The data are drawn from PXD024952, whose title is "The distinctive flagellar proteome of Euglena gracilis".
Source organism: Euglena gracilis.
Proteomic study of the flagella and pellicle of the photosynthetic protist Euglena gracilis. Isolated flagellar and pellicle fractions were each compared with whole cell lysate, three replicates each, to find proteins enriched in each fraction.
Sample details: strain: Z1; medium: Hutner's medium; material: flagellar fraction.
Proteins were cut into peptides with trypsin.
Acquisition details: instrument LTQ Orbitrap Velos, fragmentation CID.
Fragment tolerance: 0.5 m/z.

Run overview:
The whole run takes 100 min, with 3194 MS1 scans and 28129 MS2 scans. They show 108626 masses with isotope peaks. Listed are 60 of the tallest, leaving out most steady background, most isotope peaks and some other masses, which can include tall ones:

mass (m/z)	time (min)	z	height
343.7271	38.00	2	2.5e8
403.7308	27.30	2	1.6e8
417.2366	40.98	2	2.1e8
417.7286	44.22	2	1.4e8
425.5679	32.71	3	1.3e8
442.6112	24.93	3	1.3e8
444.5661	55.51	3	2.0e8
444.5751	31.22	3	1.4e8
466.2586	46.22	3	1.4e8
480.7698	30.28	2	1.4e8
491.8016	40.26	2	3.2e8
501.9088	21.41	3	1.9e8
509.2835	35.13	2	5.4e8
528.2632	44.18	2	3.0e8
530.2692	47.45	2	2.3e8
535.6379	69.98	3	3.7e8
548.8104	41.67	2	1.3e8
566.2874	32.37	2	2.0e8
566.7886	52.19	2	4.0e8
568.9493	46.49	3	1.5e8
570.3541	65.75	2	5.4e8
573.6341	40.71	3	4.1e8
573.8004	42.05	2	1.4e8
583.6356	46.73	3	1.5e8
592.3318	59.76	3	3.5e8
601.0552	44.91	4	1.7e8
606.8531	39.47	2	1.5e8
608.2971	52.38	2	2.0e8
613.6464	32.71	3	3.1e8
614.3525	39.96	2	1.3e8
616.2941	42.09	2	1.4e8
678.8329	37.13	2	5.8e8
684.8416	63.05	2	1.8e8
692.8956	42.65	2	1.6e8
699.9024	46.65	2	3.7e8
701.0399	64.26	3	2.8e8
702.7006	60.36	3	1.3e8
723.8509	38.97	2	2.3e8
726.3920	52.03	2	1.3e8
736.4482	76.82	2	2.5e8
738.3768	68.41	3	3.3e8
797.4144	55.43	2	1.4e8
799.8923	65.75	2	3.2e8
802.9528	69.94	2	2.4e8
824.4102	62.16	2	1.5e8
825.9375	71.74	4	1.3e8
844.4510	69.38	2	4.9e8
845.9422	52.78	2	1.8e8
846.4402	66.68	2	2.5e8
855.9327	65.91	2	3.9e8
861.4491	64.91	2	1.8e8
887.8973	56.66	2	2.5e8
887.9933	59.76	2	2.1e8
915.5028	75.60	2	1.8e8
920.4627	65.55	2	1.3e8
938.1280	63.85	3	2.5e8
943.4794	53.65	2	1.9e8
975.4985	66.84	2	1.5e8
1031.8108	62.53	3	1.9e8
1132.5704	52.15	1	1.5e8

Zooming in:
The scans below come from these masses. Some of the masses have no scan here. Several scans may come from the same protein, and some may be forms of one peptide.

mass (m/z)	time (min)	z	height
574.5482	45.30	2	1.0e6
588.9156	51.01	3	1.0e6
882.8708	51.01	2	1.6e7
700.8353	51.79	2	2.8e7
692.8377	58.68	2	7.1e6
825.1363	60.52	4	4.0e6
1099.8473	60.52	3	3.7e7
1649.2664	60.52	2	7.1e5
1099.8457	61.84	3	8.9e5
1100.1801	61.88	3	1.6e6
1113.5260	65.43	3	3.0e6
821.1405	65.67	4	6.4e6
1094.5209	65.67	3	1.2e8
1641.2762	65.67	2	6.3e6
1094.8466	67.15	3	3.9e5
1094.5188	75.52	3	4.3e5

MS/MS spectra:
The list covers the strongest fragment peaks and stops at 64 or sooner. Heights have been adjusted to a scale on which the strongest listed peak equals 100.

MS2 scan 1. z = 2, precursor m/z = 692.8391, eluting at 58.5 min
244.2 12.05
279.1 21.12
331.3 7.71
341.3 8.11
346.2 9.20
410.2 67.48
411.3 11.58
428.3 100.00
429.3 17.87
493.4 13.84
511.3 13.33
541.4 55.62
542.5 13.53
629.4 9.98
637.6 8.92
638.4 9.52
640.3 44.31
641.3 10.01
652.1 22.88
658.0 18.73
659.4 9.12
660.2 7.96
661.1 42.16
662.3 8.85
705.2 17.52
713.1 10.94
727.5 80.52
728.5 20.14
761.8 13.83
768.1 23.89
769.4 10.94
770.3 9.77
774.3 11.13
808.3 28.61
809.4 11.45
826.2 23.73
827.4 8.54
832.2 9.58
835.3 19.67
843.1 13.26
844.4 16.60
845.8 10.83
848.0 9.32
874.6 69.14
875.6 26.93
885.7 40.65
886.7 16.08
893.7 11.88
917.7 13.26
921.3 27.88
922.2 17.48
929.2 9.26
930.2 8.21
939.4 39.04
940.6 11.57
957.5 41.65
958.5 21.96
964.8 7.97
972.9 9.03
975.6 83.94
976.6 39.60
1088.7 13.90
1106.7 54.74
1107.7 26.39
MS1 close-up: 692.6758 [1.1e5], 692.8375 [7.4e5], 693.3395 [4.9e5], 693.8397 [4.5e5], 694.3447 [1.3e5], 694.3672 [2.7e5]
Annotation: 244.2: y2 +PK, 331.3: y3 +S, 428.3: y4 +P, 541.4: y5 +I, 727.5: y7 +SV, 874.6: y8 +F, 975.6: y9 +T, 1106.7: y10 +M, 279.1: b2 +M[+15.9949]M, 410.2: b3 +M, 511.3: b4 +T, 844.4: b7 +FSV, 957.5: b8 +I, 939.4: b8-H2O, 640.3: b5-H2O or y6, 429.3: y4 iso1, 542.5: y5 iso1, 728.5: y7 iso1, 875.6: y8 iso1, 940.6: b8-H2O iso1, 976.6: y9 iso1, 1107.7: y10 iso1
Sequence: M[+15.9949]MMTFSVIPSPK
Conf.: favoured
Competing matches: MM[+15.9949]MTFSVIPSPK (outside chance)
The fragments leave the site open.
Source protein: Tubulin beta chain (TUBB, P12457, Euglena gracilis)

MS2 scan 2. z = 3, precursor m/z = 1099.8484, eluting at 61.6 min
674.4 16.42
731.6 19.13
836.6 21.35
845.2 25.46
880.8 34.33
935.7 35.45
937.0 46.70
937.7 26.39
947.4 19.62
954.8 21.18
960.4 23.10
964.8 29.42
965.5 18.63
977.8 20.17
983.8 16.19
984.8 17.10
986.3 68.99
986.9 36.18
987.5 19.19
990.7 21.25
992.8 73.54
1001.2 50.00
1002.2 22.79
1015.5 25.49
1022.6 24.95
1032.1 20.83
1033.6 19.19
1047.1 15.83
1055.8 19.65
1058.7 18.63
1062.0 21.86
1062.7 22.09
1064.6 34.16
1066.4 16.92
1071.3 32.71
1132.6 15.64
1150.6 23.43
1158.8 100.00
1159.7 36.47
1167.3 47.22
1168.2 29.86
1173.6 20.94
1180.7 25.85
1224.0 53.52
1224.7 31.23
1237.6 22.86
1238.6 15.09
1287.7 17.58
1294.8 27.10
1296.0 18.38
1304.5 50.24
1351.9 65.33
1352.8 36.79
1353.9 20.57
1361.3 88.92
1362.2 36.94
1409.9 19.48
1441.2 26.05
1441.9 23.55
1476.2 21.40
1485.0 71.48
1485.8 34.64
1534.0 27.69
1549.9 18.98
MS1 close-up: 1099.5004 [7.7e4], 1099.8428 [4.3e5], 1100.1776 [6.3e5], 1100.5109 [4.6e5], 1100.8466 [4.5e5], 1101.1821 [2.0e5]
Annotation: 731.6: y7, 935.7: y9 +GM[+15.9949], 1022.6: y10 +S, 1180.7: y12 +TG, 1237.6: y13 +G, 1294.8: y14 +G, 1351.9: y15 +G, 845.2: y18++ +HSL, 880.8: y19++ +A, 937.0: y20++ +I, 1001.2: y21++ +Q, 1167.3: y24++ +QGF, 1224.0: y25++ +L, 1361.3: y27++ +DC[+57.0215], 1441.2: y28++ +C[+57.0215], 1485.0: y29++ +S, 1033.6: y30+++ +E, 965.5: b8, 1150.6: b10 +QG, 1062.7: y11-NH3, 947.4: b8-H2O, 1132.6: b10-H2O, 674.4: b6-H2O or y6, 1238.6: y13 iso1, 1352.8: y15 iso1
Sequence: EAESC[+57.0215]DC[+57.0215]LQGFQIAHSLGGGTGSGM[+15.9949]GTLLISK
Conf.: secure
Source protein: Tubulin beta chain (TUBB, P12457, Euglena gracilis)

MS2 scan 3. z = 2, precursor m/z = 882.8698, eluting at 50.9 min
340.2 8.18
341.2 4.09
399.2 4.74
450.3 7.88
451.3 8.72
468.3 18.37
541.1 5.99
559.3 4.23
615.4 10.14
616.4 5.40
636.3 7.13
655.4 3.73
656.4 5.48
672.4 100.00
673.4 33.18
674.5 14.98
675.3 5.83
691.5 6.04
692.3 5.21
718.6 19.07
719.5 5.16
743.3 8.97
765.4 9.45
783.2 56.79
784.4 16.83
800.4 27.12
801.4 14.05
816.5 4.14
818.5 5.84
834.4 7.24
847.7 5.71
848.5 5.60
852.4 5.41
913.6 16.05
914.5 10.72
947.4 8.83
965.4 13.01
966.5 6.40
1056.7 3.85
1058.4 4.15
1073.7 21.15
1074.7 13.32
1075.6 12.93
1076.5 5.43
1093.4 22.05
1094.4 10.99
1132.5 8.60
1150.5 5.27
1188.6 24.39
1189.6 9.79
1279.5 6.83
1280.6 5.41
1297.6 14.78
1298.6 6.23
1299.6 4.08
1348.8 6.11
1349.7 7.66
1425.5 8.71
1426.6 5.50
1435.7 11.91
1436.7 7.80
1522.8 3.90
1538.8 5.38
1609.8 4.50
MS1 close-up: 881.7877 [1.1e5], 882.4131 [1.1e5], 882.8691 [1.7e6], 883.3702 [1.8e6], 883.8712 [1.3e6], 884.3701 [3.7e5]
Compared with scan 2, the neutral mass is about 1532.80 Da lighter. Recurring here: that scan's b8 and b10. Moved by the same mass, divided by the ion's charge: that scan's y29++ to 718.6 (y12++ here).
Annotation: 340.2: y3 +IAH, 468.3: y4 +Q, 615.4: y5 +F, 672.4: y6 +G, 800.4: y7 +Q, 913.6: y8 +L, 1073.7: y9 +C[+57.0215], 1188.6: y10 +D, 1348.8: y11 +C[+57.0215], 1435.7: y12 +S, 718.6: y12++, 783.2: y13++ +E, 818.5: y14++ +A, 852.4: b7, 965.4: b8 +L, 1093.4: b9 +Q, 1150.5: b10 +G, 1297.6: b11 +F, 1425.5: b12 +Q, 1538.8: b13 +I, 1609.8: b14 +A, 450.3: y4-H2O, 451.3: y4-NH3, 655.4: y6-NH3, 399.2: b4-H2O, 559.3: b5-H2O, 834.4: b7-H2O, 947.4: b8-H2O, 1132.5: b10-H2O, 1279.5: b11-H2O, 616.4: y5 iso1, 673.4: y6 iso1, 801.4: y7 iso1, 914.5: y8 iso1, 966.5: b8 iso1, 1074.7: y9 iso1, 1094.4: b9 iso1, 1189.6: y10 iso1, 1298.6: b11 iso1, 1426.6: b12 iso1, 1436.7: y12 iso1
Sequence: EAESC[+57.0215]DC[+57.0215]LQGFQIAH
Conf.: secure
Source protein: Tubulin beta chain (TUBB, P12457, Euglena gracilis)

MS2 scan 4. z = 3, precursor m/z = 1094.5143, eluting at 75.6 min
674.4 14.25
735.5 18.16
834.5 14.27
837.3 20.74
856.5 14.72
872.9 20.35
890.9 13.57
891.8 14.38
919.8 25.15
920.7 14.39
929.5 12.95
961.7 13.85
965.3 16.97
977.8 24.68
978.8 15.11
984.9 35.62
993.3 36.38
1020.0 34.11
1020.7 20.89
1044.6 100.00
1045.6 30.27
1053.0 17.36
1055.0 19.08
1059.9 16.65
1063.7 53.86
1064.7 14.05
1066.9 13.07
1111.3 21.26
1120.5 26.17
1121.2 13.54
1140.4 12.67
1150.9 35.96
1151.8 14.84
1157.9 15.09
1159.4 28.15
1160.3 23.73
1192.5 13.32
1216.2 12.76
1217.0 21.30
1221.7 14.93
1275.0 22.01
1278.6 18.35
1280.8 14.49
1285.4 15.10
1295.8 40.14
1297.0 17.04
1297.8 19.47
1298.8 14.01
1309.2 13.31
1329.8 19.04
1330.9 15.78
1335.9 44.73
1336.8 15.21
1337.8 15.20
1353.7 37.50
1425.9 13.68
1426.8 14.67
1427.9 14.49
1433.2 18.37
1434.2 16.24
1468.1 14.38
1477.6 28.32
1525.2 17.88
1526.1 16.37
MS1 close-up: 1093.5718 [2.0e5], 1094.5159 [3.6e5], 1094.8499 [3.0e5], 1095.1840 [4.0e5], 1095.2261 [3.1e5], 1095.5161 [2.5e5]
Against scan 2, the neutral mass is about 16.00 Da lighter. Shifted by that mass, divided by the ion's charge: scan 2's y9 to 919.8, y15 to 1335.9, y18++ to 837.3, y19++ to 872.9, y21++ to 993.3.
Annotation: 919.8: y9, 1063.7: y11 +GS, 1335.9: y15, 837.3: y18++ +HSL, 872.9: y19++ +A, 993.3: y21++ +QI, 1066.9: y22++ +F, 1159.4: y24++ +QG, 1295.8: y26++ +C[+57.0215]L, 1297.8: b11, 1425.9: b12 +Q, 1059.9: b20++, 834.5: b7-H2O, 674.4: b6-H2O or y6, 920.7: y9 iso1, 1064.7: y11 iso1, 1298.8: b11 iso1, 1336.8: y15 iso1, 1426.8: b12 iso1
Sequence: EAESC[+57.0215]DC[+57.0215]LQGFQIAHSLGGGTGSGMGTLLISK
Conf.: secure
Source protein: Tubulin beta chain (TUBB, P12457, Euglena gracilis)

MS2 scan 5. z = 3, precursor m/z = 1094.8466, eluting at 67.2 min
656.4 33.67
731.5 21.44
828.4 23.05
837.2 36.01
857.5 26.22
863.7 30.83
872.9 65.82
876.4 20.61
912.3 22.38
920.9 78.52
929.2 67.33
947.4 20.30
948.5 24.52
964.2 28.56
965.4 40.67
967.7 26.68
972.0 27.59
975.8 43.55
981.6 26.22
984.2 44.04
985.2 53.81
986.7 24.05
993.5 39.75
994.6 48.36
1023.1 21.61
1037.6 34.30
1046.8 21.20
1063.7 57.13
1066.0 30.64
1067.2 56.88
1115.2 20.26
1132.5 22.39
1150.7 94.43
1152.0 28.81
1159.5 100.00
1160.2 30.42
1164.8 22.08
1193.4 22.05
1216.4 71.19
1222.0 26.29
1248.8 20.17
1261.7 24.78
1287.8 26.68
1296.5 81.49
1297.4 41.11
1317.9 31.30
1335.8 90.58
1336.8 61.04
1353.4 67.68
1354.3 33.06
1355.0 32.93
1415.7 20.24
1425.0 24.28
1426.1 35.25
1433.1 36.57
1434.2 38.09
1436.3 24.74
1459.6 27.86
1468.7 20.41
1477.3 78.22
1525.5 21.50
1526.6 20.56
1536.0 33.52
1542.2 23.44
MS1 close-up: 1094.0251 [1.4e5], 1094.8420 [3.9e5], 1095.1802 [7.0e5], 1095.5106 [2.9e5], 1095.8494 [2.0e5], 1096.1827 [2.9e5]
Against scan 4, the neutral mass is about 1.00 Da heavier. The peaks in common include scan 4's y11, y15, y18++, y19++, y21++, y22++ and y24++.
Annotation: 731.5: y7, 1063.7: y11, 1164.8: y12 +T, 1335.8: y15 +GGG, 1536.0: y17 +SL, 837.2: y18++ +H, 872.9: y19++ +A, 929.2: y20++ +I, 993.5: y21++ +Q[+0.9840], 1067.2: y22++ +F, 1159.5: y24++ +QG, 1216.4: y25++ +L, 1296.5: y26++ +C[+57.0215], 1477.3: y29++ +SC[+57.0215]D, 965.4: b8, 1525.5: b30++, 1261.7: y14-NH3, 1425.0: y28-H2O++, 947.4: b8-H2O, 1132.5: b10-H2O, 1336.8: y15 iso1
Sequence: EAESC[+57.0215]DC[+57.0215]LQGFQ[+0.9840]IAHSLGGGTGSGMGTLLISK
Conf.: probable
Source protein: Tubulin beta chain (TUBB, P12457, Euglena gracilis)

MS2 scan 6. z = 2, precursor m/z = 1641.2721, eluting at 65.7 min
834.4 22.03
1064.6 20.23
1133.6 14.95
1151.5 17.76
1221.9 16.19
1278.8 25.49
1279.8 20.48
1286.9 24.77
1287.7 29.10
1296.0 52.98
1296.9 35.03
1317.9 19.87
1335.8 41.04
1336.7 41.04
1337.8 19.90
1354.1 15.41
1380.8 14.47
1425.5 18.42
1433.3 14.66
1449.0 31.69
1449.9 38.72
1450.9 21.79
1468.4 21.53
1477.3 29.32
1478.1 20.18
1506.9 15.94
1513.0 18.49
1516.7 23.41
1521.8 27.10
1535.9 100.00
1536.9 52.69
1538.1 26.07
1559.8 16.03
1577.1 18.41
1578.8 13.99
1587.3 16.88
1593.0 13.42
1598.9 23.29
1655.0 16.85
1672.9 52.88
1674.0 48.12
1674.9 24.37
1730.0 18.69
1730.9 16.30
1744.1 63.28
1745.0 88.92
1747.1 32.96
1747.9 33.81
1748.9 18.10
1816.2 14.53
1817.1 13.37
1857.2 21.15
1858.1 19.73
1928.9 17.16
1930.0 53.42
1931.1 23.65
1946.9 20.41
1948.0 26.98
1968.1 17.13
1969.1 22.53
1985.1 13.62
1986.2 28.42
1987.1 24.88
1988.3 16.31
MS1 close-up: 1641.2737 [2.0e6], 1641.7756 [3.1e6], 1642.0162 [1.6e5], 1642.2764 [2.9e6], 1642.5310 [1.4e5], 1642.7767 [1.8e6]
The same neutral mass as scan 4, at another charge, but 10 min earlier. The peaks in common include that scan's b12, y15 and y26++.
Annotation: 1221.9: y13, 1278.8: y14 +G, 1335.8: y15 +G, 1449.0: y16 +L, 1535.9: y17 +S, 1672.9: y18 +H, 1744.1: y19 +A, 1857.2: y20 +I, 1985.1: y21 +Q, 1296.0: y26++, 1433.3: y28++ +C[+57.0215]D, 1577.1: y31++ +AES, 1425.5: b12, 1747.1: b15 +IAH, 1946.9: b17 +SL, 1317.9: y15-H2O, 1655.0: y18-H2O, 1968.1: y21-NH3, 834.4: b7-H2O, 1133.6: b10-NH3, 1521.8: b13-NH3, 1593.0: b14-NH3, 1730.0: b15-NH3, 1928.9: b17-H2O, 1279.8: y14 iso1, 1336.7: y15 iso1, 1536.9: y17 iso1, 1674.0: y18 iso1, 1730.9: b15-NH3 iso1, 1858.1: y20 iso1, 1948.0: b17 iso1, 1969.1: y21-NH3 iso1
Sequence: EAESC[+57.0215]DC[+57.0215]LQGFQIAHSLGGGTGSGMGTLLISK
Conf.: probable
Source protein: Tubulin beta chain (TUBB, P12457, Euglena gracilis)

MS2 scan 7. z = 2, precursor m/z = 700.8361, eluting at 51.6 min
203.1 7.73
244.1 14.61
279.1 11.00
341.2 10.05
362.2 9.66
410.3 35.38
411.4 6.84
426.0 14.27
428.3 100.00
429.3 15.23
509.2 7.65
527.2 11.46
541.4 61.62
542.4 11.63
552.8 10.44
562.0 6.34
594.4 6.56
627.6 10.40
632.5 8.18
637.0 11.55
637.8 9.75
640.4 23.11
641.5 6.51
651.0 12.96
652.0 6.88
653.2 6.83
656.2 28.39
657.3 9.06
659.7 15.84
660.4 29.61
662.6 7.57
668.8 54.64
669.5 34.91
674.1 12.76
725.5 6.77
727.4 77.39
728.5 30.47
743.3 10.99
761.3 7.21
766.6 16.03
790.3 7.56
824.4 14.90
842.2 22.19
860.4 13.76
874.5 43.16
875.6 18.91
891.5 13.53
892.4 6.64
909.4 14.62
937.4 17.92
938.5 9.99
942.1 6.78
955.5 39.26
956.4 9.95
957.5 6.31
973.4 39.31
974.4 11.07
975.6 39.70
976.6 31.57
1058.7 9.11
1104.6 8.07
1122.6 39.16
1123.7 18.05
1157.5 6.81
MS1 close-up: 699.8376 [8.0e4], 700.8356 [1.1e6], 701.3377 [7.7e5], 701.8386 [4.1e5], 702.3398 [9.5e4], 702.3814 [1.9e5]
Annotation: 244.1: y2 +PK, 428.3: y4 +PS, 541.4: y5 +I, 640.4: y6 +V, 727.4: y7 +S, 874.5: y8 +F, 975.6: y9 +T, 1122.6: y10 +M[+15.9949], 562.0: y10++, 279.1: b2 +MM[+15.9949], 426.0: b3 +M[+15.9949], 527.2: b4 +T, 674.1: b5 +F, 761.3: b6 +S, 860.4: b7 +V, 973.4: b8 +I, 1157.5: b10 +PS, 410.3: y4-H2O, 1104.6: y10-H2O, 509.2: b4-H2O, 656.2: b5-H2O, 743.3: b6-H2O, 955.5: b8-H2O, 411.4: y4-H2O iso1, 429.3: y4 iso1, 542.4: y5 iso1, 641.5: y6 iso1, 657.3: b5-H2O iso1, 728.5: y7 iso1, 875.6: y8 iso1, 956.4: b8-H2O iso1, 974.4: b8 iso1, 976.6: y9 iso1, 1123.7: y10 iso1
Sequence: MM[+15.9949]M[+15.9949]TFSVIPSPK
Conf.: uncertain
Competing matches: M[+15.9949]MM[+15.9949]TFSVIPSPK (uncertain)
The fragments leave the site open.
Source protein: Tubulin beta chain (TUBB, P12457, Euglena gracilis)

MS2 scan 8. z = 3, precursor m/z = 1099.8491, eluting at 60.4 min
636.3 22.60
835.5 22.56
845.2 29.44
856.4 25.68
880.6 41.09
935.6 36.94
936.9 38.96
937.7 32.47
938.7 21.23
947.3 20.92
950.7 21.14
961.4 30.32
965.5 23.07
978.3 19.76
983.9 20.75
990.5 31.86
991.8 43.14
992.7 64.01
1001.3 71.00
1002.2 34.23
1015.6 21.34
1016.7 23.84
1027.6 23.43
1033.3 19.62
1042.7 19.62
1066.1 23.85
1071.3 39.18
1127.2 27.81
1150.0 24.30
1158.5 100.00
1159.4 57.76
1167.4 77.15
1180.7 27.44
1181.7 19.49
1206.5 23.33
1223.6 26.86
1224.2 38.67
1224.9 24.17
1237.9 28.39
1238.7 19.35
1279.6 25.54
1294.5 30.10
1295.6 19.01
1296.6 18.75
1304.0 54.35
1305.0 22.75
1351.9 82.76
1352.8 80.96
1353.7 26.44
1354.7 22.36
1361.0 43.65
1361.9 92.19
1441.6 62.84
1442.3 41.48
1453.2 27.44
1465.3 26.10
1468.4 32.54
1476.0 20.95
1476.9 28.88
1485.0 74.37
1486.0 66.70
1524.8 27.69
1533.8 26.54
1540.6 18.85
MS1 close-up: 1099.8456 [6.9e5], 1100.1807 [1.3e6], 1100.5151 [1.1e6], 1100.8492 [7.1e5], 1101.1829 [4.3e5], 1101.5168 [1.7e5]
Same precursor as scan 2. Recurring here: that scan's y20++, y21++, y24++, y25++, y27++, y28++, y29++ and y30+++.
Annotation: 935.6: y9, 1180.7: y12 +TGS, 1237.9: y13 +G, 1294.5: y14 +G, 1351.9: y15 +G, 845.2: y18++ +HSL, 880.6: y19++ +A, 936.9: y20++ +I, 1001.3: y21++ +Q, 1167.4: y24++ +QGF, 1223.6: y25++ +L, 1361.0: y27++ +DC[+57.0215], 1441.6: y28++ +C[+57.0215], 961.4: y28+++, 1485.0: y29++ +S, 990.5: y29+++, 1033.3: y30+++ +E, 947.3: b8-H2O, 1279.6: b11-H2O, 1181.7: y12 iso1, 1295.6: y14 iso1, 1352.8: y15 iso1
Sequence: EAESC[+57.0215]DC[+57.0215]LQGFQIAHSLGGGTGSGM[+15.9949]GTLLISK
Conf.: secure
Source protein: Tubulin beta chain (TUBB, P12457, Euglena gracilis)

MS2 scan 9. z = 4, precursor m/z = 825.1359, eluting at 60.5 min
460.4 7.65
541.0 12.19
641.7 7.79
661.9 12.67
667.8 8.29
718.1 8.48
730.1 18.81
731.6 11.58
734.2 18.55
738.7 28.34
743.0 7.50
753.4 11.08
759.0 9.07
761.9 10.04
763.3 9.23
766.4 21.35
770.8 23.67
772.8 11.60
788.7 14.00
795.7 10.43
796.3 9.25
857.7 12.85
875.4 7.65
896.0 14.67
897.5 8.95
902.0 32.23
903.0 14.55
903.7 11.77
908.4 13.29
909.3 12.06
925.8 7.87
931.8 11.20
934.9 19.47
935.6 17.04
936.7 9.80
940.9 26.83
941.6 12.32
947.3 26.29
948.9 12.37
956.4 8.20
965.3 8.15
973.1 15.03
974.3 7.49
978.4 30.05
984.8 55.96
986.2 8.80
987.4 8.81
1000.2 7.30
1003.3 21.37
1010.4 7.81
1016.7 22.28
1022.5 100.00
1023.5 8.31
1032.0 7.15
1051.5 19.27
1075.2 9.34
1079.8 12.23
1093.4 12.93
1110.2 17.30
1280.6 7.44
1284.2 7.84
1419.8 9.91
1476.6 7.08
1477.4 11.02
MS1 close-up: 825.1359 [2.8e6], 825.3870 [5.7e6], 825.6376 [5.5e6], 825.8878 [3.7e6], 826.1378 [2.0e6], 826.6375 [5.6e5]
Same neutral mass as scan 2, in a different charge state. The peaks in common include that scan's b8, y7, y9 and y10.
Annotation: 460.4: y4, 731.6: y7 +GTL, 935.6: y9 +GM[+15.9949], 1022.5: y10 +S, 1079.8: y11 +G, 965.3: b8, 1093.4: b9 +Q, 1110.2: b21++, 1284.2: b25++, 1419.8: b28++ +GTL, 902.0: y27-H2O+++, 947.3: b8-H2O, 1280.6: b11-NH3, 936.7: y9 iso1, 1023.5: y10 iso1
Sequence: EAESC[+57.0215]DC[+57.0215]LQGFQIAHSLGGGTGSGM[+15.9949]GTLLISK
Conf.: probable
Source protein: Tubulin beta chain (TUBB, P12457, Euglena gracilis)

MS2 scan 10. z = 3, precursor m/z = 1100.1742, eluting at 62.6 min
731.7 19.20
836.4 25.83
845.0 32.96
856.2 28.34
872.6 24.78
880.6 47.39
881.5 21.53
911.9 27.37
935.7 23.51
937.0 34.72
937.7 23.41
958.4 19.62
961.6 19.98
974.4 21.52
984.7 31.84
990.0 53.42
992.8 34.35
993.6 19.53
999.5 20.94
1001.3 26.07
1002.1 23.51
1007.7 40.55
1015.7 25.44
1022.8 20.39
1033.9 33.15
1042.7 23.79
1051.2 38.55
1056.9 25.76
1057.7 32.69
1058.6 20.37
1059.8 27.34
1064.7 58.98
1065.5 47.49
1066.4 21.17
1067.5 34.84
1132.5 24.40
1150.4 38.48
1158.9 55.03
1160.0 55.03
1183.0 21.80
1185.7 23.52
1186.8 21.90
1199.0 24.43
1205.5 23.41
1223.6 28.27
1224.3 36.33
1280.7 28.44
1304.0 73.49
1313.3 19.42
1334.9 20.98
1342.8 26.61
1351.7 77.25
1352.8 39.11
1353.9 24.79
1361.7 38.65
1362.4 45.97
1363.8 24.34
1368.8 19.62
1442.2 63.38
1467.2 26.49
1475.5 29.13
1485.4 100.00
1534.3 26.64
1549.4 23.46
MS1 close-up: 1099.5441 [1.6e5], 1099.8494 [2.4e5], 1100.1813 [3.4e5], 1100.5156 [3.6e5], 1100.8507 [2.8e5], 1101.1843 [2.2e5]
Relative to scan 8, the neutral mass is about 0.98 Da heavier. The peaks in common include scan 8's y9, y15, y18++, y19++, y20++, y28+++ and y29++.
Annotation: 935.7: y9, 1351.7: y15, 845.0: y18++ +HSL, 880.6: y19++ +A, 937.0: y20++ +I, 1224.3: y25++, 1361.7: y27++ +DC[+57.0215], 1442.2: y28++ +C[+57.0215], 961.6: y28+++, 1485.4: y29++ +S, 1150.4: b10, 974.4: b17++, 1059.8: b20++ +GGG, 1313.3: b26++, 1363.8: b27++ +T, 1304.0: y26++ or b26-H2O++, 1352.8: y15 iso1
Sequence: EAESC[+57.0215]DC[+57.0215]LQGFQ[+0.9840]IAHSLGGGTGSGM[+15.9949]GTLLISK
Conf.: favoured
Competing matches: EAESC[+57.0215]DC[+57.0215]LQ[+0.9840]GFQIAHSLGGGTGSGM[+15.9949]GTLLISK (outside chance)
The fragments leave the site open.
Source protein: Tubulin beta chain (TUBB, P12457, Euglena gracilis)

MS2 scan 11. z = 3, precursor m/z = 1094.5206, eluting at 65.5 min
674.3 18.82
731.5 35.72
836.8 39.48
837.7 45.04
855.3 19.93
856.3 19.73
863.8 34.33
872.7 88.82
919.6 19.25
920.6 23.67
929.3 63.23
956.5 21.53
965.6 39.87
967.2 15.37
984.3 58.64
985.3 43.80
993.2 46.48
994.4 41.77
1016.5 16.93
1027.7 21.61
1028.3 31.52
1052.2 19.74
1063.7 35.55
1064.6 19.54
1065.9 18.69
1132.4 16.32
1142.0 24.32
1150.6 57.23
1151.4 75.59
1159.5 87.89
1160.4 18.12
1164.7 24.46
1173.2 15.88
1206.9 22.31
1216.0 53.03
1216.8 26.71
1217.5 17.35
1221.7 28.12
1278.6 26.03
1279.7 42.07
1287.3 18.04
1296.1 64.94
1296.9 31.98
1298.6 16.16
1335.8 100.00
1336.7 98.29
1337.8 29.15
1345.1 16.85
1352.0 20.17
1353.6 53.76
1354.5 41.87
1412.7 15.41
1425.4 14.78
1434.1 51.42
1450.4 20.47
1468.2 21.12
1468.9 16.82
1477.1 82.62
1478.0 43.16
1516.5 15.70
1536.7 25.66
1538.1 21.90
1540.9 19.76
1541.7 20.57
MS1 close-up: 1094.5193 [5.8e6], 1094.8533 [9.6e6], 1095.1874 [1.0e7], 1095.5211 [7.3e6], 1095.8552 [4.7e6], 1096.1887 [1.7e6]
Same neutral mass as scan 6, at another charge and at about the same time. The peaks in common include scan 6's y13, y15 and y26++.
Annotation: 731.5: y7, 919.6: y9 +GM, 1063.7: y11 +GS, 1164.7: y12 +T, 1221.7: y13 +G, 1335.8: y15 +GG, 872.7: y19++, 929.3: y20++ +I, 993.2: y21++ +Q, 1159.5: y24++ +QGF, 1216.0: y25++ +L, 1296.1: y26++ +C[+57.0215], 1353.6: y27++ +D, 1477.1: y29++ +SC[+57.0215], 1150.6: b10, 1206.9: y25-H2O++, 674.3: b6-H2O, 1132.4: b10-H2O, 1173.2: b23-H2O++, 1064.6: y11 iso1, 1336.7: y15 iso1
Sequence: EAESC[+57.0215]DC[+57.0215]LQGFQIAHSLGGGTGSGMGTLLISK
Conf.: secure
Source protein: Tubulin beta chain (TUBB, P12457, Euglena gracilis)

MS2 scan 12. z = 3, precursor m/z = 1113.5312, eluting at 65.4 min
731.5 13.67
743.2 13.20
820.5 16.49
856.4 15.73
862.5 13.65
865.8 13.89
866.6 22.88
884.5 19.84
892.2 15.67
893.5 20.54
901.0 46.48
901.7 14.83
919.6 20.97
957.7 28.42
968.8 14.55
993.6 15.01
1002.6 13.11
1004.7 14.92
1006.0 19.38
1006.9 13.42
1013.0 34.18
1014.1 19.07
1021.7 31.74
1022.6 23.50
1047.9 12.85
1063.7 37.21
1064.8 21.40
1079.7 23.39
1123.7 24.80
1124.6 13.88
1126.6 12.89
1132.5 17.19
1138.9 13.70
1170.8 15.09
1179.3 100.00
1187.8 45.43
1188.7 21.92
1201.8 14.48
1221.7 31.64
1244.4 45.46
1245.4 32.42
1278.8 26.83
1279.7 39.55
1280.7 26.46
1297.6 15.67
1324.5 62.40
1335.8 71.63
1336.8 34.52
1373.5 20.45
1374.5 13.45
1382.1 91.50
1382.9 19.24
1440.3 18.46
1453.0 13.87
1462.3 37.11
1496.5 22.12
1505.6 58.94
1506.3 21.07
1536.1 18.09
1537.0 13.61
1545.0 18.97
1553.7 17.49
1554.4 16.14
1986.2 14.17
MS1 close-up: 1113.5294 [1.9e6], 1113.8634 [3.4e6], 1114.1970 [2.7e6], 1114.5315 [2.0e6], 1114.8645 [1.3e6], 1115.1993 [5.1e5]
Against scan 11, the neutral mass is about 57.03 Da heavier. Recurring here: scan 11's y7, y9, y11, y13 and y15. Shifted by that mass, divided by the ion's charge: that scan's y19++ to 901.0, y20++ to 957.7, y21++ to 1021.7, y24++ to 1187.8, y25++ to 1244.4.
Annotation: 731.5: y7, 862.5: y8 +M, 919.6: y9 +G, 1063.7: y11 +GS, 1221.7: y13 +GT, 1278.8: y14 +G, 1335.8: y15 +G, 865.8: y18++ +H[+57.0215]SL, 901.0: y19++ +A, 957.7: y20++ +I, 1021.7: y21++ +Q, 1123.7: y23++ +GF, 1187.8: y24++ +Q, 1244.4: y25++ +L, 1324.5: y26++ +C[+57.0215], 1382.1: y27++ +D, 1505.6: y29++ +SC[+57.0215], 1297.6: b11, 1002.6: b17++, 1138.9: b21++, 1440.3: b28++, 1553.7: b30++ +LI, 892.2: y19-H2O++, 1453.0: y28-H2O++, 1132.5: b10-H2O, 993.6: b17-H2O++, 1201.8: b23-H2O++, 1496.5: y29-H2O++ or b29++, 1064.8: y11 iso1, 1336.8: y15 iso1
Sequence: EAESC[+57.0215]DC[+57.0215]LQGFQIAH[+57.0215]SLGGGTGSGMGTLLISK
Conf.: probable
Source protein: Tubulin beta chain (TUBB, P12457, Euglena gracilis)

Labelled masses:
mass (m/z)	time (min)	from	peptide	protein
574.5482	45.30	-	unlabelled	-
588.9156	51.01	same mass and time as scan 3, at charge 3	EAESC[+57.0215]DC[+57.0215]LQGFQIAH	TUBB
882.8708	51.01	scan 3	EAESC[+57.0215]DC[+57.0215]LQGFQIAH	TUBB
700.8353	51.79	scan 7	MM[+15.9949]M[+15.9949]TFSVIPSPK (site uncertain)	TUBB
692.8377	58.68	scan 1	M[+15.9949]MMTFSVIPSPK (site uncertain)	TUBB
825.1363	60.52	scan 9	EAESC[+57.0215]DC[+57.0215]LQGFQIAHSLGGGTGSGM[+15.9949]GTLLISK	TUBB
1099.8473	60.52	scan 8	EAESC[+57.0215]DC[+57.0215]LQGFQIAHSLGGGTGSGM[+15.9949]GTLLISK	TUBB
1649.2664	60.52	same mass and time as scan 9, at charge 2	EAESC[+57.0215]DC[+57.0215]LQGFQIAHSLGGGTGSGM[+15.9949]GTLLISK	TUBB
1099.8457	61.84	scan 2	EAESC[+57.0215]DC[+57.0215]LQGFQIAHSLGGGTGSGM[+15.9949]GTLLISK	TUBB
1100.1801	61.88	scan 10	EAESC[+57.0215]DC[+57.0215]LQGFQ[+0.9840]IAHSLGGGTGSGM[+15.9949]GTLLISK (site uncertain)	TUBB
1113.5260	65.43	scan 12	EAESC[+57.0215]DC[+57.0215]LQGFQIAH[+57.0215]SLGGGTGSGMGTLLISK	TUBB
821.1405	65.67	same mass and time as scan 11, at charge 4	EAESC[+57.0215]DC[+57.0215]LQGFQIAHSLGGGTGSGMGTLLISK	TUBB
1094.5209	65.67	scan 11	EAESC[+57.0215]DC[+57.0215]LQGFQIAHSLGGGTGSGMGTLLISK	TUBB
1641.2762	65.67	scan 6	EAESC[+57.0215]DC[+57.0215]LQGFQIAHSLGGGTGSGMGTLLISK	TUBB
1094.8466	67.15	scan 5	EAESC[+57.0215]DC[+57.0215]LQGFQ[+0.9840]IAHSLGGGTGSGMGTLLISK	TUBB
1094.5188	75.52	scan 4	EAESC[+57.0215]DC[+57.0215]LQGFQIAHSLGGGTGSGMGTLLISK	TUBB

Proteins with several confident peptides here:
- Scans 1, 2, 3, 4, 5, 6, 7, 8, 9, 10, 11 and 12: 3 peptides of Tubulin beta chain (TUBB, P12457, Euglena gracilis). These scans cover residues 121-152 and 161-172 of its 442 residues.